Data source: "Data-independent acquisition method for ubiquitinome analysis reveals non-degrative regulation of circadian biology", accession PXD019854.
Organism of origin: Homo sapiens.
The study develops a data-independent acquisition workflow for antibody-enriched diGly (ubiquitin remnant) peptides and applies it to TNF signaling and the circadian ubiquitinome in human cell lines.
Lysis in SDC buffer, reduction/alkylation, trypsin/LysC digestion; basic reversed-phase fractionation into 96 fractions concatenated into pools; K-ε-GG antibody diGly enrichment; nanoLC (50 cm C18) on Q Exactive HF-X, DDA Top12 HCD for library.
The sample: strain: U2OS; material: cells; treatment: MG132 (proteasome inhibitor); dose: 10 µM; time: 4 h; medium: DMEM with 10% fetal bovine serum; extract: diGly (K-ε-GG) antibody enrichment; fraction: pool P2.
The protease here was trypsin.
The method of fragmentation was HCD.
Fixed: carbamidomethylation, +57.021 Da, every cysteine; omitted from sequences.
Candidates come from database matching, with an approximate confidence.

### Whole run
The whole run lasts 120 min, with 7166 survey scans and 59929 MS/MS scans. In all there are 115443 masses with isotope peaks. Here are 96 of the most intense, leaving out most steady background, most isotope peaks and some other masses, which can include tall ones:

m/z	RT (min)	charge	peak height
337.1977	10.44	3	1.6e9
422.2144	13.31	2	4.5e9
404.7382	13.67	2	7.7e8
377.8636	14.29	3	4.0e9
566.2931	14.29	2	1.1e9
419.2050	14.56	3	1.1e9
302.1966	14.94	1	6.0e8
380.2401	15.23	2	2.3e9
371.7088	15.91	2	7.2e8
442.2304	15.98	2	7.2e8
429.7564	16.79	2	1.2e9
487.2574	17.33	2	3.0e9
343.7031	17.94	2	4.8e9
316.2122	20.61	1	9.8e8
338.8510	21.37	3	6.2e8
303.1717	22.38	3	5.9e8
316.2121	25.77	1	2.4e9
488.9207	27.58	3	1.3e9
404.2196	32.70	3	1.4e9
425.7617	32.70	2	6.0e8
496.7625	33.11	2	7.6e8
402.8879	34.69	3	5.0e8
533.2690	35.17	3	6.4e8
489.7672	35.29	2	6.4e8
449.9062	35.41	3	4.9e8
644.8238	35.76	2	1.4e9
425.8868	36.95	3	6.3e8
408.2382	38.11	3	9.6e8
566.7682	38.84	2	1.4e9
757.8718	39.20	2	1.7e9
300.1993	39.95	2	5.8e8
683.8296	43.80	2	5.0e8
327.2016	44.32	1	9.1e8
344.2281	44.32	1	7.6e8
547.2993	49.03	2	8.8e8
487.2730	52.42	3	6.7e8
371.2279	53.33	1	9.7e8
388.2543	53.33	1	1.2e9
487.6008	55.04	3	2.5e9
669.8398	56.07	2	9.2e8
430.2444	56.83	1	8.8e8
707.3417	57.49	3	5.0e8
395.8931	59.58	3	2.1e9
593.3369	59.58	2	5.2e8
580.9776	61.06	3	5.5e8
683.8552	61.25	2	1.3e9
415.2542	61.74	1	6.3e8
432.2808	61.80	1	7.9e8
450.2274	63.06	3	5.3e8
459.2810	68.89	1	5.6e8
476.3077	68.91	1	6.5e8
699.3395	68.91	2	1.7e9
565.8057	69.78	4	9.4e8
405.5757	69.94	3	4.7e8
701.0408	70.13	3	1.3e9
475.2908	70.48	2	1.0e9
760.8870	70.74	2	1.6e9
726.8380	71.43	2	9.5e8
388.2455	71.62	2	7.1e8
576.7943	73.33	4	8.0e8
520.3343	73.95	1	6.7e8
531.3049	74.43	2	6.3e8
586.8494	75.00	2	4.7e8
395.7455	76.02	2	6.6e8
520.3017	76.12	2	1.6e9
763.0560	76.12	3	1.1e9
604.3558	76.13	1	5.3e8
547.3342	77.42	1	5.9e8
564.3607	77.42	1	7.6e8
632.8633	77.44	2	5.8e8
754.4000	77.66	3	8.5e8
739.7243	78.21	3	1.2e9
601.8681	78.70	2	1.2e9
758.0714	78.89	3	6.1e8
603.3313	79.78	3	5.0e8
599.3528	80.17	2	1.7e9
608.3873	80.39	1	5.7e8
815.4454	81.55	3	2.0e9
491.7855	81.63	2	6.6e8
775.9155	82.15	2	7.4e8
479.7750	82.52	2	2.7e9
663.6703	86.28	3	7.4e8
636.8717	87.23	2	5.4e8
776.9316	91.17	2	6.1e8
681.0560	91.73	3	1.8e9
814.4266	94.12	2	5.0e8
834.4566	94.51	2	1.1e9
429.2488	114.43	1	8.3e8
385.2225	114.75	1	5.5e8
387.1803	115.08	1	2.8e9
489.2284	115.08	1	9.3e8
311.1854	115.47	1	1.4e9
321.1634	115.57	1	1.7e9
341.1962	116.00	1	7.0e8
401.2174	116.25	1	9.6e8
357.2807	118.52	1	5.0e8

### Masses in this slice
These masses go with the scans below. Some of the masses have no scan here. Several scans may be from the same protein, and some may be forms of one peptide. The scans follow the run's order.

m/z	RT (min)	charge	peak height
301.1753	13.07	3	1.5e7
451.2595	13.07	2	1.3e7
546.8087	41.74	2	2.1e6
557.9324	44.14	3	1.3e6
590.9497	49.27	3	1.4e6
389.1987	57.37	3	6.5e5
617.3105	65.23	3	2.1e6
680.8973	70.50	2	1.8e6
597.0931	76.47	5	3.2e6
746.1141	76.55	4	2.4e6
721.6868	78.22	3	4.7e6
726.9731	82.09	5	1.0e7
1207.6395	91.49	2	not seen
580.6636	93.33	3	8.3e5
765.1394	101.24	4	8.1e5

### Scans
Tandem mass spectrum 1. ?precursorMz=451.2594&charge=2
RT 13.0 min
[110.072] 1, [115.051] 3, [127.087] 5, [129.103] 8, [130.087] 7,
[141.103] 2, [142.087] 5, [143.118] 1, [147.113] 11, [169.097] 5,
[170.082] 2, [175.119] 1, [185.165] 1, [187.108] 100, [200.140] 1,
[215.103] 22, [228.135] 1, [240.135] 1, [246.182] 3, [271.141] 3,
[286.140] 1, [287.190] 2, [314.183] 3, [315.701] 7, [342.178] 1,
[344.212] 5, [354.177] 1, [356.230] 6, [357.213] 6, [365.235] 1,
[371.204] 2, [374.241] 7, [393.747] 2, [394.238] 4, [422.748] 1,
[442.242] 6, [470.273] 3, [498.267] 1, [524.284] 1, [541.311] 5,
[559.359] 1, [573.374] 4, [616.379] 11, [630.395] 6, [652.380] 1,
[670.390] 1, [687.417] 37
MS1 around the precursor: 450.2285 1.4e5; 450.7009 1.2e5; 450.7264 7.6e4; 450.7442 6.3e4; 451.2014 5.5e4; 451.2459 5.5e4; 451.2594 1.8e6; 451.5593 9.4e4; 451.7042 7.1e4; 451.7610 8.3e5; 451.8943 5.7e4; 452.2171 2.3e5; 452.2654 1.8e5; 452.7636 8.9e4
ID: DVAK(gg)QVK [0.99]
Source protein: Uroporphyrinogen decarboxylase (UROD, P06132)
Fragment ions:
- 187.108: a2
- 687.417: y5
- 215.103: b2
- 147.113: y1
- 616.379: y4
- 129.103: y1-H2O
- 130.087: y1-NH3
- 374.241: y3
- 356.230: y3-H2O
- 357.213: y3-NH3
- 442.242: AK(gg)Q internal
- 541.311: VAK(gg)Q internal
- 344.212: y5++
- 470.273: K(gg)QV internal
- 246.182: y2
- 314.183: AK(gg) internal
- 371.204: K(gg)Q internal
- 393.747: y6++
- 228.135: QV internal
- 200.140: QV-CO internal
- 286.140: b3
- 670.390: y5-NH3

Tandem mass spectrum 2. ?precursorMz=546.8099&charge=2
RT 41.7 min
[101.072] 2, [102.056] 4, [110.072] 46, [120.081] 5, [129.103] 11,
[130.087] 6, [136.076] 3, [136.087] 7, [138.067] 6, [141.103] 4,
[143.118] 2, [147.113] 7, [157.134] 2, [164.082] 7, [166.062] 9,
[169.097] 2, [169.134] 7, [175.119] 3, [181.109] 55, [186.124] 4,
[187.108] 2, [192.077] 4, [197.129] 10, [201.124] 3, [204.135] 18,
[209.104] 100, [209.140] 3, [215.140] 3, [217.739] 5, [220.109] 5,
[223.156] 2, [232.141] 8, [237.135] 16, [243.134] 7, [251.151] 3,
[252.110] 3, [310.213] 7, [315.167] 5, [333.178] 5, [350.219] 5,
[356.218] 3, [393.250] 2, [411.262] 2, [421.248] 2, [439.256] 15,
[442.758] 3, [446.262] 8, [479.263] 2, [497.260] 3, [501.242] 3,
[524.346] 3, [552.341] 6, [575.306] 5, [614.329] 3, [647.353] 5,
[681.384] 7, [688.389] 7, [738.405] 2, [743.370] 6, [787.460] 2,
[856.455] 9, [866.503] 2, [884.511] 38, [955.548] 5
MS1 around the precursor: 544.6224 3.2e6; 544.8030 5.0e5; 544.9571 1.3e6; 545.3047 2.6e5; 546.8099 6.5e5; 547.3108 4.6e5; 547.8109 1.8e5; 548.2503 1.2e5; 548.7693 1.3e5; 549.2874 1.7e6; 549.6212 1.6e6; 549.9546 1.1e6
ID: HAPVLELEGK [0.90]
Source protein: Adenylyl cyclase-associated protein 2 (CAP2, P40123)
Fragment ions:
- 209.104: b2
- 181.109: a2
- 110.072: Imm-H
- 884.511: y8
- 204.135: y2
- 439.256: PVLE internal
- 129.103: y1-H2O
- 197.129: PV internal
- 446.262: y4
- 681.384: PVLELE internal
- 147.113: y1
- 243.134: LE internal
- 169.134: PV-CO internal
- 310.213: PVL internal
- 688.389: y6
- 552.341: PVLEL internal
- 130.087: y1-NH3
- 955.548: y9
- 333.178: y3
- 647.353: b6
- 575.306: y5
- 315.167: y3-H2O
- 186.124: y2-H2O
- 102.056: Imm-E
- 141.103: AP-CO internal
- 215.140: LE-CO internal
- 442.758: y8++
- 356.218: LEL internal
- 787.460: y7
- 187.108: y2-NH3
- 169.097: AP internal
- 866.503: y8-H2O
Probable co-eluting peptide: VHIEIGPDGR/2 at m/z 546.79, with y1 175.119, y2 232.141, b2 237.135, b3 350.219, b4 479.263, y5 501.242, y6 614.329, y7 743.370, y8 856.455

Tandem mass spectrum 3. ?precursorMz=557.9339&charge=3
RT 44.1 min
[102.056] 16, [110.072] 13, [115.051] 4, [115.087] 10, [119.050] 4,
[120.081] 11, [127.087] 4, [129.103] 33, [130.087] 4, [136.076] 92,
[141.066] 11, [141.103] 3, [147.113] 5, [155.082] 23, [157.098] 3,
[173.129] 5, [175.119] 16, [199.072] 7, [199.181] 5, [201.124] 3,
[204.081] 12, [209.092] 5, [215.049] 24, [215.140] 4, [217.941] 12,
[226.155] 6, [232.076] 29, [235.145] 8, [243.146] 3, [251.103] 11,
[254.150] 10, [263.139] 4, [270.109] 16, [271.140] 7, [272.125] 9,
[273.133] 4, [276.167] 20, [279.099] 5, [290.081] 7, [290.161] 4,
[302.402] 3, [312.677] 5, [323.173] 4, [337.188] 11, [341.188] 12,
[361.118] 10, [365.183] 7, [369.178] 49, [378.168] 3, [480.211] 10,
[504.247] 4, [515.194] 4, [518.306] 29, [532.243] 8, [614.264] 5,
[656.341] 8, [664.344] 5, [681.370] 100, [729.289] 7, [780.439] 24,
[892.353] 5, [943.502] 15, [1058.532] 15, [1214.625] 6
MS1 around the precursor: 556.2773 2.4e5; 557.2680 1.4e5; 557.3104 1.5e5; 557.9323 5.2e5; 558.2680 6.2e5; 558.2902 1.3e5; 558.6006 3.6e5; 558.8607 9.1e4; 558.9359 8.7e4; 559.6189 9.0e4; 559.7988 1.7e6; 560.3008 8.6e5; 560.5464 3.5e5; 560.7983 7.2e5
ID: ACEPGVDYVYK(gg)TR [0.99]
Source protein: Complement C3 (C3, Q2UVX4, Bos taurus), a common contaminant
Fragment ions:
- 681.370: y4
- 136.076: Imm-Y
- 369.178: PGVD internal
- 129.103: GV-CO internal
- 232.076: b2
- 518.306: y3
- 780.439: y5
- 155.082: PG internal
- 276.167: y2
- 175.119: y1
- 102.056: Imm-E
- 1058.532: y7
- 943.502: y6
- 204.081: a2
- 341.188: y4++
- 251.103: DY-CO internal
- 254.150: PGV internal
- 361.118: b3
- 272.125: GVD internal
- 235.145: YV-CO internal
- 532.243: PGVDY internal
- 656.341: y10++
- 290.081: CE internal
- 729.289: b7
- 1214.625: y9
- 614.264: b6
- 279.099: DY internal
- 664.344: y4-NH3
- 892.353: b8
- 515.194: b5
- 127.087: PG-CO internal
- 263.139: YV internal
- 157.098: GV internal
- 378.168: VDY internal

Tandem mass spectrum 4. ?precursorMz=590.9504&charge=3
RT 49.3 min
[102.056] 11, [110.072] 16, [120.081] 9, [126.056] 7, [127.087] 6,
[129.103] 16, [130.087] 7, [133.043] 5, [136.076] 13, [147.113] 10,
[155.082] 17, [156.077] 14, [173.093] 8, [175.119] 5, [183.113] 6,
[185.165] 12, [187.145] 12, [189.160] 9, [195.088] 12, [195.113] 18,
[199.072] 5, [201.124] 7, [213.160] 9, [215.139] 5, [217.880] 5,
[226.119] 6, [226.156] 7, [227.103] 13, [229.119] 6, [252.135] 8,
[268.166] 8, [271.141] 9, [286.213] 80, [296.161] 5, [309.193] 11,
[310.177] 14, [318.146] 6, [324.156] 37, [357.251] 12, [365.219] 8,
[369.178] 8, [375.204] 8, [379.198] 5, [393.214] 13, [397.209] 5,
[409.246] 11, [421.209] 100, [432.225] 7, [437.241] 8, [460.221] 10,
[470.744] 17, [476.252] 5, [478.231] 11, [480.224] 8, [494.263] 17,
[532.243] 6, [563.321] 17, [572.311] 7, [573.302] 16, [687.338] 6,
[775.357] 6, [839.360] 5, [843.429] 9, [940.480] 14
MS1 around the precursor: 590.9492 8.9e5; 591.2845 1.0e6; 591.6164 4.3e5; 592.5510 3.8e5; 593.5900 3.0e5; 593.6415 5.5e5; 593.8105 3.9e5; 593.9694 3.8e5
ID: LDK(gg)ACEPGVDYVYK [0.99]
Source protein: Complement C3 (C3, Q2UVX4, Bos taurus), a common contaminant
Fragment ions:
- 470.744: y8++
- 129.103: y1-H2O
- 940.480: y8
- 310.177: y2
- 136.076: Imm-Y
- 409.246: y3
- 102.056: Imm-E
- 147.113: y1
- 843.429: y7
- 201.124: a2
- 572.311: y4
- 130.087: y1-NH3
- 229.119: b2
- 687.338: y5
- 133.043: Imm-C(cam)

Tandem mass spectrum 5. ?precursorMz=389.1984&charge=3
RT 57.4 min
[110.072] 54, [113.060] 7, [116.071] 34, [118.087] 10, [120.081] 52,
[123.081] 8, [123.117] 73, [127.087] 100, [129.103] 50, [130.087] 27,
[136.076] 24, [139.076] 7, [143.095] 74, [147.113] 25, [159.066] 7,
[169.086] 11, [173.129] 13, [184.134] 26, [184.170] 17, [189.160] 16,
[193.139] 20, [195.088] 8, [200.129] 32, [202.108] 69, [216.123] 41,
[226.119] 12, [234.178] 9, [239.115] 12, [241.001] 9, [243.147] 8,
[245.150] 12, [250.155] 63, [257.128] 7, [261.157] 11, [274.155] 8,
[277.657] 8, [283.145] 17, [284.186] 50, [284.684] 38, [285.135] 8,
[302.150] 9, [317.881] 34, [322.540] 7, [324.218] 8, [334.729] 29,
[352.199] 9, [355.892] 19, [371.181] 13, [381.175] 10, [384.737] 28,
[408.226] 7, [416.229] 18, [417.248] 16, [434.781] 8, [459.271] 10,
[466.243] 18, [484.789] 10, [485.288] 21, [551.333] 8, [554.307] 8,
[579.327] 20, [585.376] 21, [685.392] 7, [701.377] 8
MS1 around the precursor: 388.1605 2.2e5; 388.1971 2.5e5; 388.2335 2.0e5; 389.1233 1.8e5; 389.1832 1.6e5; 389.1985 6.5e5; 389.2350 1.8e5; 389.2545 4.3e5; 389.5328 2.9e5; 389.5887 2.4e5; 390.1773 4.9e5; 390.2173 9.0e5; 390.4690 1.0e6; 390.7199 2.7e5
ID: unassigned

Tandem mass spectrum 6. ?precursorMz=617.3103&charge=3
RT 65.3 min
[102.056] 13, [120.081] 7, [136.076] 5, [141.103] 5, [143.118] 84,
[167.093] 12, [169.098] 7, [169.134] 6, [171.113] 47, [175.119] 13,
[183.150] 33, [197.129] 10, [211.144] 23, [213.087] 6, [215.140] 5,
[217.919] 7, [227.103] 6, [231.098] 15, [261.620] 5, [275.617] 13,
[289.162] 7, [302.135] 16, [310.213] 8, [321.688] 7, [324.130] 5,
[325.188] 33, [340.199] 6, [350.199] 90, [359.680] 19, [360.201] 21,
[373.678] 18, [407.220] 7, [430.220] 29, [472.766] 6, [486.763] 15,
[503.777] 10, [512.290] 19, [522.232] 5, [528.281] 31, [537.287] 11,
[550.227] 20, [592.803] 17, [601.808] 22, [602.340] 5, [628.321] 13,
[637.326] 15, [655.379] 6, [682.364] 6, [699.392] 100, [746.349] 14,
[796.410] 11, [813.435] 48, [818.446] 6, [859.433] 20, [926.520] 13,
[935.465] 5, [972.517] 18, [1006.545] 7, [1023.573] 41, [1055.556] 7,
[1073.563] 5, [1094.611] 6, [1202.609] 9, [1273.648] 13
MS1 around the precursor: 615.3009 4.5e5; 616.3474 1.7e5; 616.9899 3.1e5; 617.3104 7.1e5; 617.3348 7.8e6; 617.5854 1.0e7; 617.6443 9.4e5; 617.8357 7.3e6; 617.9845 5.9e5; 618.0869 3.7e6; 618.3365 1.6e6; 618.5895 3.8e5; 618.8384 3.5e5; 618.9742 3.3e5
ID: TAWDGSKLITEPAEIM(ox)A selected as M+1 [0.50]
Source protein: Adenylyl cyclase-associated protein 2 (CAP2, P40123), if the peptide is right
Fragment ions:
- 528.281: b10-H2O++
- 430.220: b8++
- 601.808: b11++
- 859.433: b8
- 972.517: b9
- 373.678: b7++
- 592.803: b11-H2O++
- 486.763: b9++
- 746.349: b7
- 102.056: Imm-E
- 537.287: b10++
- 1202.609: b11
- 1055.556: b10-H2O
- 1073.563: b10

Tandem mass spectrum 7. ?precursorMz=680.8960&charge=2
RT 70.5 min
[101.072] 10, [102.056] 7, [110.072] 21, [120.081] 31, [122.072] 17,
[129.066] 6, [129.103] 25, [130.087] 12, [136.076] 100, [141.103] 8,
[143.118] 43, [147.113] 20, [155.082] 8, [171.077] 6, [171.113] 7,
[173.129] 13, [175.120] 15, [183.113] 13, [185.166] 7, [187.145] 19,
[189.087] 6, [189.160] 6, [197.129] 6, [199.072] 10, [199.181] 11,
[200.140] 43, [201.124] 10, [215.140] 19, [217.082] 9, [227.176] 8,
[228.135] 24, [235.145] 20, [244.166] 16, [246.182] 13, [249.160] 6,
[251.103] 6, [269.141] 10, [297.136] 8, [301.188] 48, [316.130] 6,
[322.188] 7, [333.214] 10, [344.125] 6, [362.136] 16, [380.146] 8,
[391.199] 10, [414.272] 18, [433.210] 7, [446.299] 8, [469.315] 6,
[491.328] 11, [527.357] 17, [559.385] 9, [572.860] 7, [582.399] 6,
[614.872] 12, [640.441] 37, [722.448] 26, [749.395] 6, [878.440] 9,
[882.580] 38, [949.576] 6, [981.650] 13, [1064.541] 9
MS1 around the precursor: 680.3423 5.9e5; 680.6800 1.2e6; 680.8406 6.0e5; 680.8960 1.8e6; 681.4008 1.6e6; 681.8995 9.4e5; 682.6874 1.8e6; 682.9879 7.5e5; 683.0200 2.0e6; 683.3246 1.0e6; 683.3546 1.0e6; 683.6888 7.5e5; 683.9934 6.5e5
ID: ESYVK(gg)LLIGPK [0.99]
Source protein: GTPase Era, mitochondrial (ERAL1, O75616)
Fragment ions:
- 136.076: Imm-Y
- 301.188: y3
- 143.118: IG-CO internal
- 882.580: y7
- 640.441: y6
- 129.103: y1-H2O
- 147.113: y1
- 414.272: y4
- 527.357: y5
- 362.136: b3-H2O
- 244.166: y2
- 981.650: y8
- 130.087: y1-NH3
- 199.181: LL-CO internal
- 491.328: y8++
- 199.072: b2-H2O
- 217.082: b2
- 227.176: LL internal
- 155.082: GP internal
- 380.146: b3
- 102.056: a1
- 171.113: IG internal
- 572.860: y9++
- 582.399: K(gg)LLI internal
- 251.103: SY internal
- 469.315: K(gg)LL internal
- 189.087: a2

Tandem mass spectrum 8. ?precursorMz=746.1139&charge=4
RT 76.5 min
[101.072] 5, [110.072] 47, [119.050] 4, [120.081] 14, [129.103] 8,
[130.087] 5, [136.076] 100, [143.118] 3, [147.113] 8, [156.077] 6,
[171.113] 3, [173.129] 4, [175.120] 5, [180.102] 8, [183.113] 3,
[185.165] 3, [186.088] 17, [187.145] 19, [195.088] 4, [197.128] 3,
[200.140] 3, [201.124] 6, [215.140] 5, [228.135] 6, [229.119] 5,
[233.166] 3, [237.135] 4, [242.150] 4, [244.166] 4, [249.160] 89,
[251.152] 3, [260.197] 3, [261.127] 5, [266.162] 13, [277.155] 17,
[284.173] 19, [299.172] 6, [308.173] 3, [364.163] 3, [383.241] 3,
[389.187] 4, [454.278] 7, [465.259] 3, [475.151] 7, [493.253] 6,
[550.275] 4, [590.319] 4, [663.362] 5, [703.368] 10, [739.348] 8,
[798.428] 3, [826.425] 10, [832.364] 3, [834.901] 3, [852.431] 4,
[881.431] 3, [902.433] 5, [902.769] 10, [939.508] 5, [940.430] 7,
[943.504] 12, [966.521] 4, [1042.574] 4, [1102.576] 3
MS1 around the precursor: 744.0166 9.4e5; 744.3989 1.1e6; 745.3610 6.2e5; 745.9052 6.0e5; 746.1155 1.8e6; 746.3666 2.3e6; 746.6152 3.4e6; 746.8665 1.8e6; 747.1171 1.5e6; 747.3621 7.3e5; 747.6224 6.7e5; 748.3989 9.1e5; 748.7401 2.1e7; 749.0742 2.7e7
ID: YIANLGHGLYPDM(ox)DPEHVGAFVDAVHK [0.90]
Source protein: Uroporphyrinogen decarboxylase (UROD, P06132)
Fragment ions:
- 136.076: Imm-Y
- 249.160: a2
- 110.072: Imm-H
- 284.173: y2
- 186.088: AN internal
- 277.155: b2
- 120.081: Imm-F
- 266.162: y2-H2O
- 943.504: y9
- 902.769: y25+++ isotope
- 703.368: y13++
- 826.425: b8
- 129.103: y1-H2O
- 147.113: y1
- 940.430: y17++
- 475.151: PDM(ox)D internal
- 454.278: y4
- 299.172: IAN internal
- 228.135: NL internal
- 902.433: y25+++
- 939.508: b9
- 130.087: y1-NH3
- 237.135: HV internal
- 590.319: y11++
- 1042.574: y10
- 195.088: GH internal
- 143.118: LG-CO internal
- 364.163: PEH internal
- 798.428: a8
- 308.173: LGH internal
- 200.140: NL-CO internal
- 383.241: y3
- 171.113: LG internal
- 1102.576: b10

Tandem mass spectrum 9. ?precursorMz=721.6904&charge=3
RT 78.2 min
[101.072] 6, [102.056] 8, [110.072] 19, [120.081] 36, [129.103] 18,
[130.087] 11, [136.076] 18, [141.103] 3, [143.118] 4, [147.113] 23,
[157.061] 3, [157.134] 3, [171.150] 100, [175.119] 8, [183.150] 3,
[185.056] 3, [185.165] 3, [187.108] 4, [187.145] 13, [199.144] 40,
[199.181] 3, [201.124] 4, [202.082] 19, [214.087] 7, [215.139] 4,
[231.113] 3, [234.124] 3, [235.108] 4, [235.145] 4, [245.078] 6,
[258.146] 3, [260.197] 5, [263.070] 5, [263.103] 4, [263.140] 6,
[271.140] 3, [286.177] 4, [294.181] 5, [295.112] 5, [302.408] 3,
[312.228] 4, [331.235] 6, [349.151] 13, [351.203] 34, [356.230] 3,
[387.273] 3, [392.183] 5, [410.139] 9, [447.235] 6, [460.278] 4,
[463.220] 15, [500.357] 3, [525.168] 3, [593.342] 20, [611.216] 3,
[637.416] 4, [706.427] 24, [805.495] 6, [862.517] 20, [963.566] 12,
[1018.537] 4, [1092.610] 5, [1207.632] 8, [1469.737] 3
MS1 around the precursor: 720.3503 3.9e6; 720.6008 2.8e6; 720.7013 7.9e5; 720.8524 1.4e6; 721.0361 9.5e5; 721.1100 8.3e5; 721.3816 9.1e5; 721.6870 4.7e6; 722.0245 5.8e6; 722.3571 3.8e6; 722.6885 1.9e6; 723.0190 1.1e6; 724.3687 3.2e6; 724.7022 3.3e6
ID: VVSNFM(ox)DFDETGVLK(gg)GFK [0.99]
Source protein: Cytosolic 5'-nucleotidase 3A (NT5C3A, Q9H0P0)
Fragment ions:
- 171.150: a2
- 199.144: b2
- 120.081: Imm-F
- 351.203: y3
- 706.427: y5
- 147.113: y1
- 862.517: y7
- 593.342: y4
- 202.082: SN internal
- 129.103: y1-H2O
- 349.151: SNF internal
- 963.566: y8
- 130.087: y1-NH3
- 410.139: FM(ox)D internal
- 102.056: Imm-E
- 1207.632: y10
- 245.078: DE internal
- 805.495: y6
- 447.235: K(gg)GF internal
- 263.070: M(ox)D internal
- 294.181: y2
- 295.112: FM(ox) internal
- 1092.610: y9
- 263.103: DF internal
- 235.108: DF-CO internal
- 187.108: VS internal
- 286.177: b3
- 525.168: M(ox)DFD internal
- 258.146: TGV internal
- 356.230: LK(gg) internal
- 1469.737: y12

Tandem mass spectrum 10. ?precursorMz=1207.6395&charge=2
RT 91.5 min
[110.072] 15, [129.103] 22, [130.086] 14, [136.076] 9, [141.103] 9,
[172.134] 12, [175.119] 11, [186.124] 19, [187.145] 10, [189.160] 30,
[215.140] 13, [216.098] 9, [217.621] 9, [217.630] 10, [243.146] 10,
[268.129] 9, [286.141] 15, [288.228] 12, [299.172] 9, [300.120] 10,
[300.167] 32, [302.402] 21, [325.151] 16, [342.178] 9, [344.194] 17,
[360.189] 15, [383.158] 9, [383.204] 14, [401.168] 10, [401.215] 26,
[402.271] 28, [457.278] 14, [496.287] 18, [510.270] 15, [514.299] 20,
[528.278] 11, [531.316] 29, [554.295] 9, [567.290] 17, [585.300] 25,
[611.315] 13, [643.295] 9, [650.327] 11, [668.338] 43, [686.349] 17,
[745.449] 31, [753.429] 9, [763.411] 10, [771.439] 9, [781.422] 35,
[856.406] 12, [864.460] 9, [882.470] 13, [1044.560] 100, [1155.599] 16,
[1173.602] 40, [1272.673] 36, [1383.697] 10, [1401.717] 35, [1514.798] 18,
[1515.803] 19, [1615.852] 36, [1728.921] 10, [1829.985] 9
ID: unknown

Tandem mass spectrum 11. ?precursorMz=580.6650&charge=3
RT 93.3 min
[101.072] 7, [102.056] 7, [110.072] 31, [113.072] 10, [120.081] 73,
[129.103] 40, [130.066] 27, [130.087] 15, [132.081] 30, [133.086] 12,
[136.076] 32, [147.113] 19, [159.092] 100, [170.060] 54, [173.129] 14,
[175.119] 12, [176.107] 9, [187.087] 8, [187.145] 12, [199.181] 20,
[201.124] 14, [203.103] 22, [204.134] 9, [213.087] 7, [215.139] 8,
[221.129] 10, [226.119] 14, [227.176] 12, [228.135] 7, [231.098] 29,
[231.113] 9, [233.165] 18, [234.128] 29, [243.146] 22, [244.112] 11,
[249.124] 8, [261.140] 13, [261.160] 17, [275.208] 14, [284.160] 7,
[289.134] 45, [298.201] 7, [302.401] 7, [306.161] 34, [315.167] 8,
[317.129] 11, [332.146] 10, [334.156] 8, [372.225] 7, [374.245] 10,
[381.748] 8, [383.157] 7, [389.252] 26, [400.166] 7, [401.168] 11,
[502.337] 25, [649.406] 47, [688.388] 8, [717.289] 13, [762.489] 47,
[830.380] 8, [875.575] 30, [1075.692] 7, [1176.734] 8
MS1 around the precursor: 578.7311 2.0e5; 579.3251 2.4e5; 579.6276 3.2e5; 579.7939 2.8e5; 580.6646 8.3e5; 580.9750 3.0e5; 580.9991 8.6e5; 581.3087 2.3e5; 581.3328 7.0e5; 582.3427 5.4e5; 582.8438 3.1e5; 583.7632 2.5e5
ID: WFTETSIILFLNKK [0.99]
Source protein: Guanine nucleotide-binding protein G(i) subunit alpha-3 (GNAI3, P08754)
Fragment ions:
- 159.092: Imm-W
- 120.081: Imm-F
- 649.406: y5
- 762.489: y6
- 129.103: y1-H2O
- 306.161: a2
- 875.575: y7
- 389.252: y3
- 502.337: y4
- 147.113: y1
- 130.087: y1-NH3
- 275.208: y2
- 374.245: ILF internal
- 332.146: TET internal
- 381.748: y6++
- 334.156: b2
- 1176.734: y10
- 372.225: y3-NH3
- 102.056: Imm-E
- 1075.692: y9

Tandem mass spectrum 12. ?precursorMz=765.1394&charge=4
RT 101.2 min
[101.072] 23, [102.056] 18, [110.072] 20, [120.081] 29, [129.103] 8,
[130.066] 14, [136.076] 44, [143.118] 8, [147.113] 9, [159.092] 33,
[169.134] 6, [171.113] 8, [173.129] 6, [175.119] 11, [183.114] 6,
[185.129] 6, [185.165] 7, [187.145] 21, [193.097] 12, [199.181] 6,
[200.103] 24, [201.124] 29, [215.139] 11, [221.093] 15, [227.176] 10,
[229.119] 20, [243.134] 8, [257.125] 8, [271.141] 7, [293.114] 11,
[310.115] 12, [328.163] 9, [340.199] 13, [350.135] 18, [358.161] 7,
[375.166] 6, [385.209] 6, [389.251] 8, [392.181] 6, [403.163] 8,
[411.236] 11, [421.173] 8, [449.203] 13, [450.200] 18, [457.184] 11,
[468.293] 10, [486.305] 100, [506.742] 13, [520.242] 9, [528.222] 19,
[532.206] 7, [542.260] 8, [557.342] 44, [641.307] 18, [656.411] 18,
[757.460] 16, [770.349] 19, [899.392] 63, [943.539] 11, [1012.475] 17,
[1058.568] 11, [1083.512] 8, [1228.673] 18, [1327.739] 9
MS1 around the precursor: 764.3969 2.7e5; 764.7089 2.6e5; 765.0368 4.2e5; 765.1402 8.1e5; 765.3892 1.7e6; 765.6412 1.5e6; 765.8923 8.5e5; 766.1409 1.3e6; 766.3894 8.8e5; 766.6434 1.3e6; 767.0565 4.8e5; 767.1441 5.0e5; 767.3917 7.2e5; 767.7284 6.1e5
ID: DGHFALEELAQAGYEVVGLDWTVAPK(gg)K [0.99]
Source protein: Uroporphyrinogen decarboxylase (UROD, P06132)
Fragment ions:
- 486.305: y3
- 899.392: b8
- 557.342: y4
- 136.076: Imm-Y
- 159.092: Imm-W
- 120.081: Imm-F
- 201.124: TV internal
- 200.103: AQ internal
- 101.072: Imm-Q
- 229.119: EV internal
- 110.072: Imm-H
- 770.349: b7
- 528.222: b5
- 1228.673: y10
- 350.135: GYE internal
- 641.307: b6
- 656.411: y5
- 450.200: b8++
- 102.056: Imm-E
- 1012.475: b9
- 757.460: y6
- 221.093: GY internal
- 506.742: b9++
- 340.199: PK(gg) internal
- 449.203: GYEV internal
- 193.097: GY-CO internal
- 310.115: b3
- 1058.568: y8
- 215.139: LE-CO internal
- 411.236: APK(gg) internal
- 293.114: YE internal
- 943.539: y7
- 457.184: b4
- 468.293: y3-H2O
- 1327.739: y11
- 328.163: AQAG internal
- 147.113: y1
- 143.118: GL-CO internal
- 403.163: DWT internal
- 243.134: LE internal
- 389.251: y2
- 1083.512: b10
- 129.103: y1-H2O
- 542.260: b10++
- 171.113: GL internal
- 421.173: AGYE internal
- 257.125: QAG internal
- 271.141: AQA internal
- 173.129: TV-CO internal
- 385.209: EVVG internal
- 185.129: AL internal
- 392.181: YEV internal
- 183.114: TV-H2O internal

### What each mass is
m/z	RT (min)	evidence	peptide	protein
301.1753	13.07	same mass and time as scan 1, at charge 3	DVAK(gg)QVK	UROD
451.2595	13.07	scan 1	DVAK(gg)QVK	UROD
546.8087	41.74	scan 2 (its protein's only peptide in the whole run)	HAPVLELEGK	CAP2 (rests on one peptide)
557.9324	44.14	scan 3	ACEPGVDYVYK(gg)TR	C3 of Bos taurus, a contaminant
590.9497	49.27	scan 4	LDK(gg)ACEPGVDYVYK	C3 of Bos taurus, a contaminant
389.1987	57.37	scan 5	unknown	-
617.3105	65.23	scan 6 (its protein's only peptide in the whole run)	TAWDGSKLITEPAEIM(ox)A selected as M+1 (uncertain)	CAP2, if the peptide is right (rests on one peptide)
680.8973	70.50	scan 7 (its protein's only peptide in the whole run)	ESYVK(gg)LLIGPK	ERAL1 (rests on one peptide)
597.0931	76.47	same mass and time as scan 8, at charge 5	YIANLGHGLYPDM(ox)DPEHVGAFVDAVHK	UROD
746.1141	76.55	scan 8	YIANLGHGLYPDM(ox)DPEHVGAFVDAVHK	UROD
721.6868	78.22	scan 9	VVSNFM(ox)DFDETGVLK(gg)GFK	NT5C3A
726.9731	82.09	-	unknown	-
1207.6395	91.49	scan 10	unknown	-
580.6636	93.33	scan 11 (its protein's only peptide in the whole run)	WFTETSIILFLNKK	GNAI3 (rests on one peptide)
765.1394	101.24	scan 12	DGHFALEELAQAGYEVVGLDWTVAPK(gg)K	UROD

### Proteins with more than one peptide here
- Scans 1, 8 and 12: 3 peptides of Uroporphyrinogen decarboxylase (UROD, P06132). These scans cover residues 239-245, 264-290 and 333-359 of its 367 residues.
- Scans 3 and 4: 2 peptides of Complement C3 (C3, Q2UVX4, Bos taurus), a common contaminant. These scans cover residues 1531-1546 of its 1661 residues.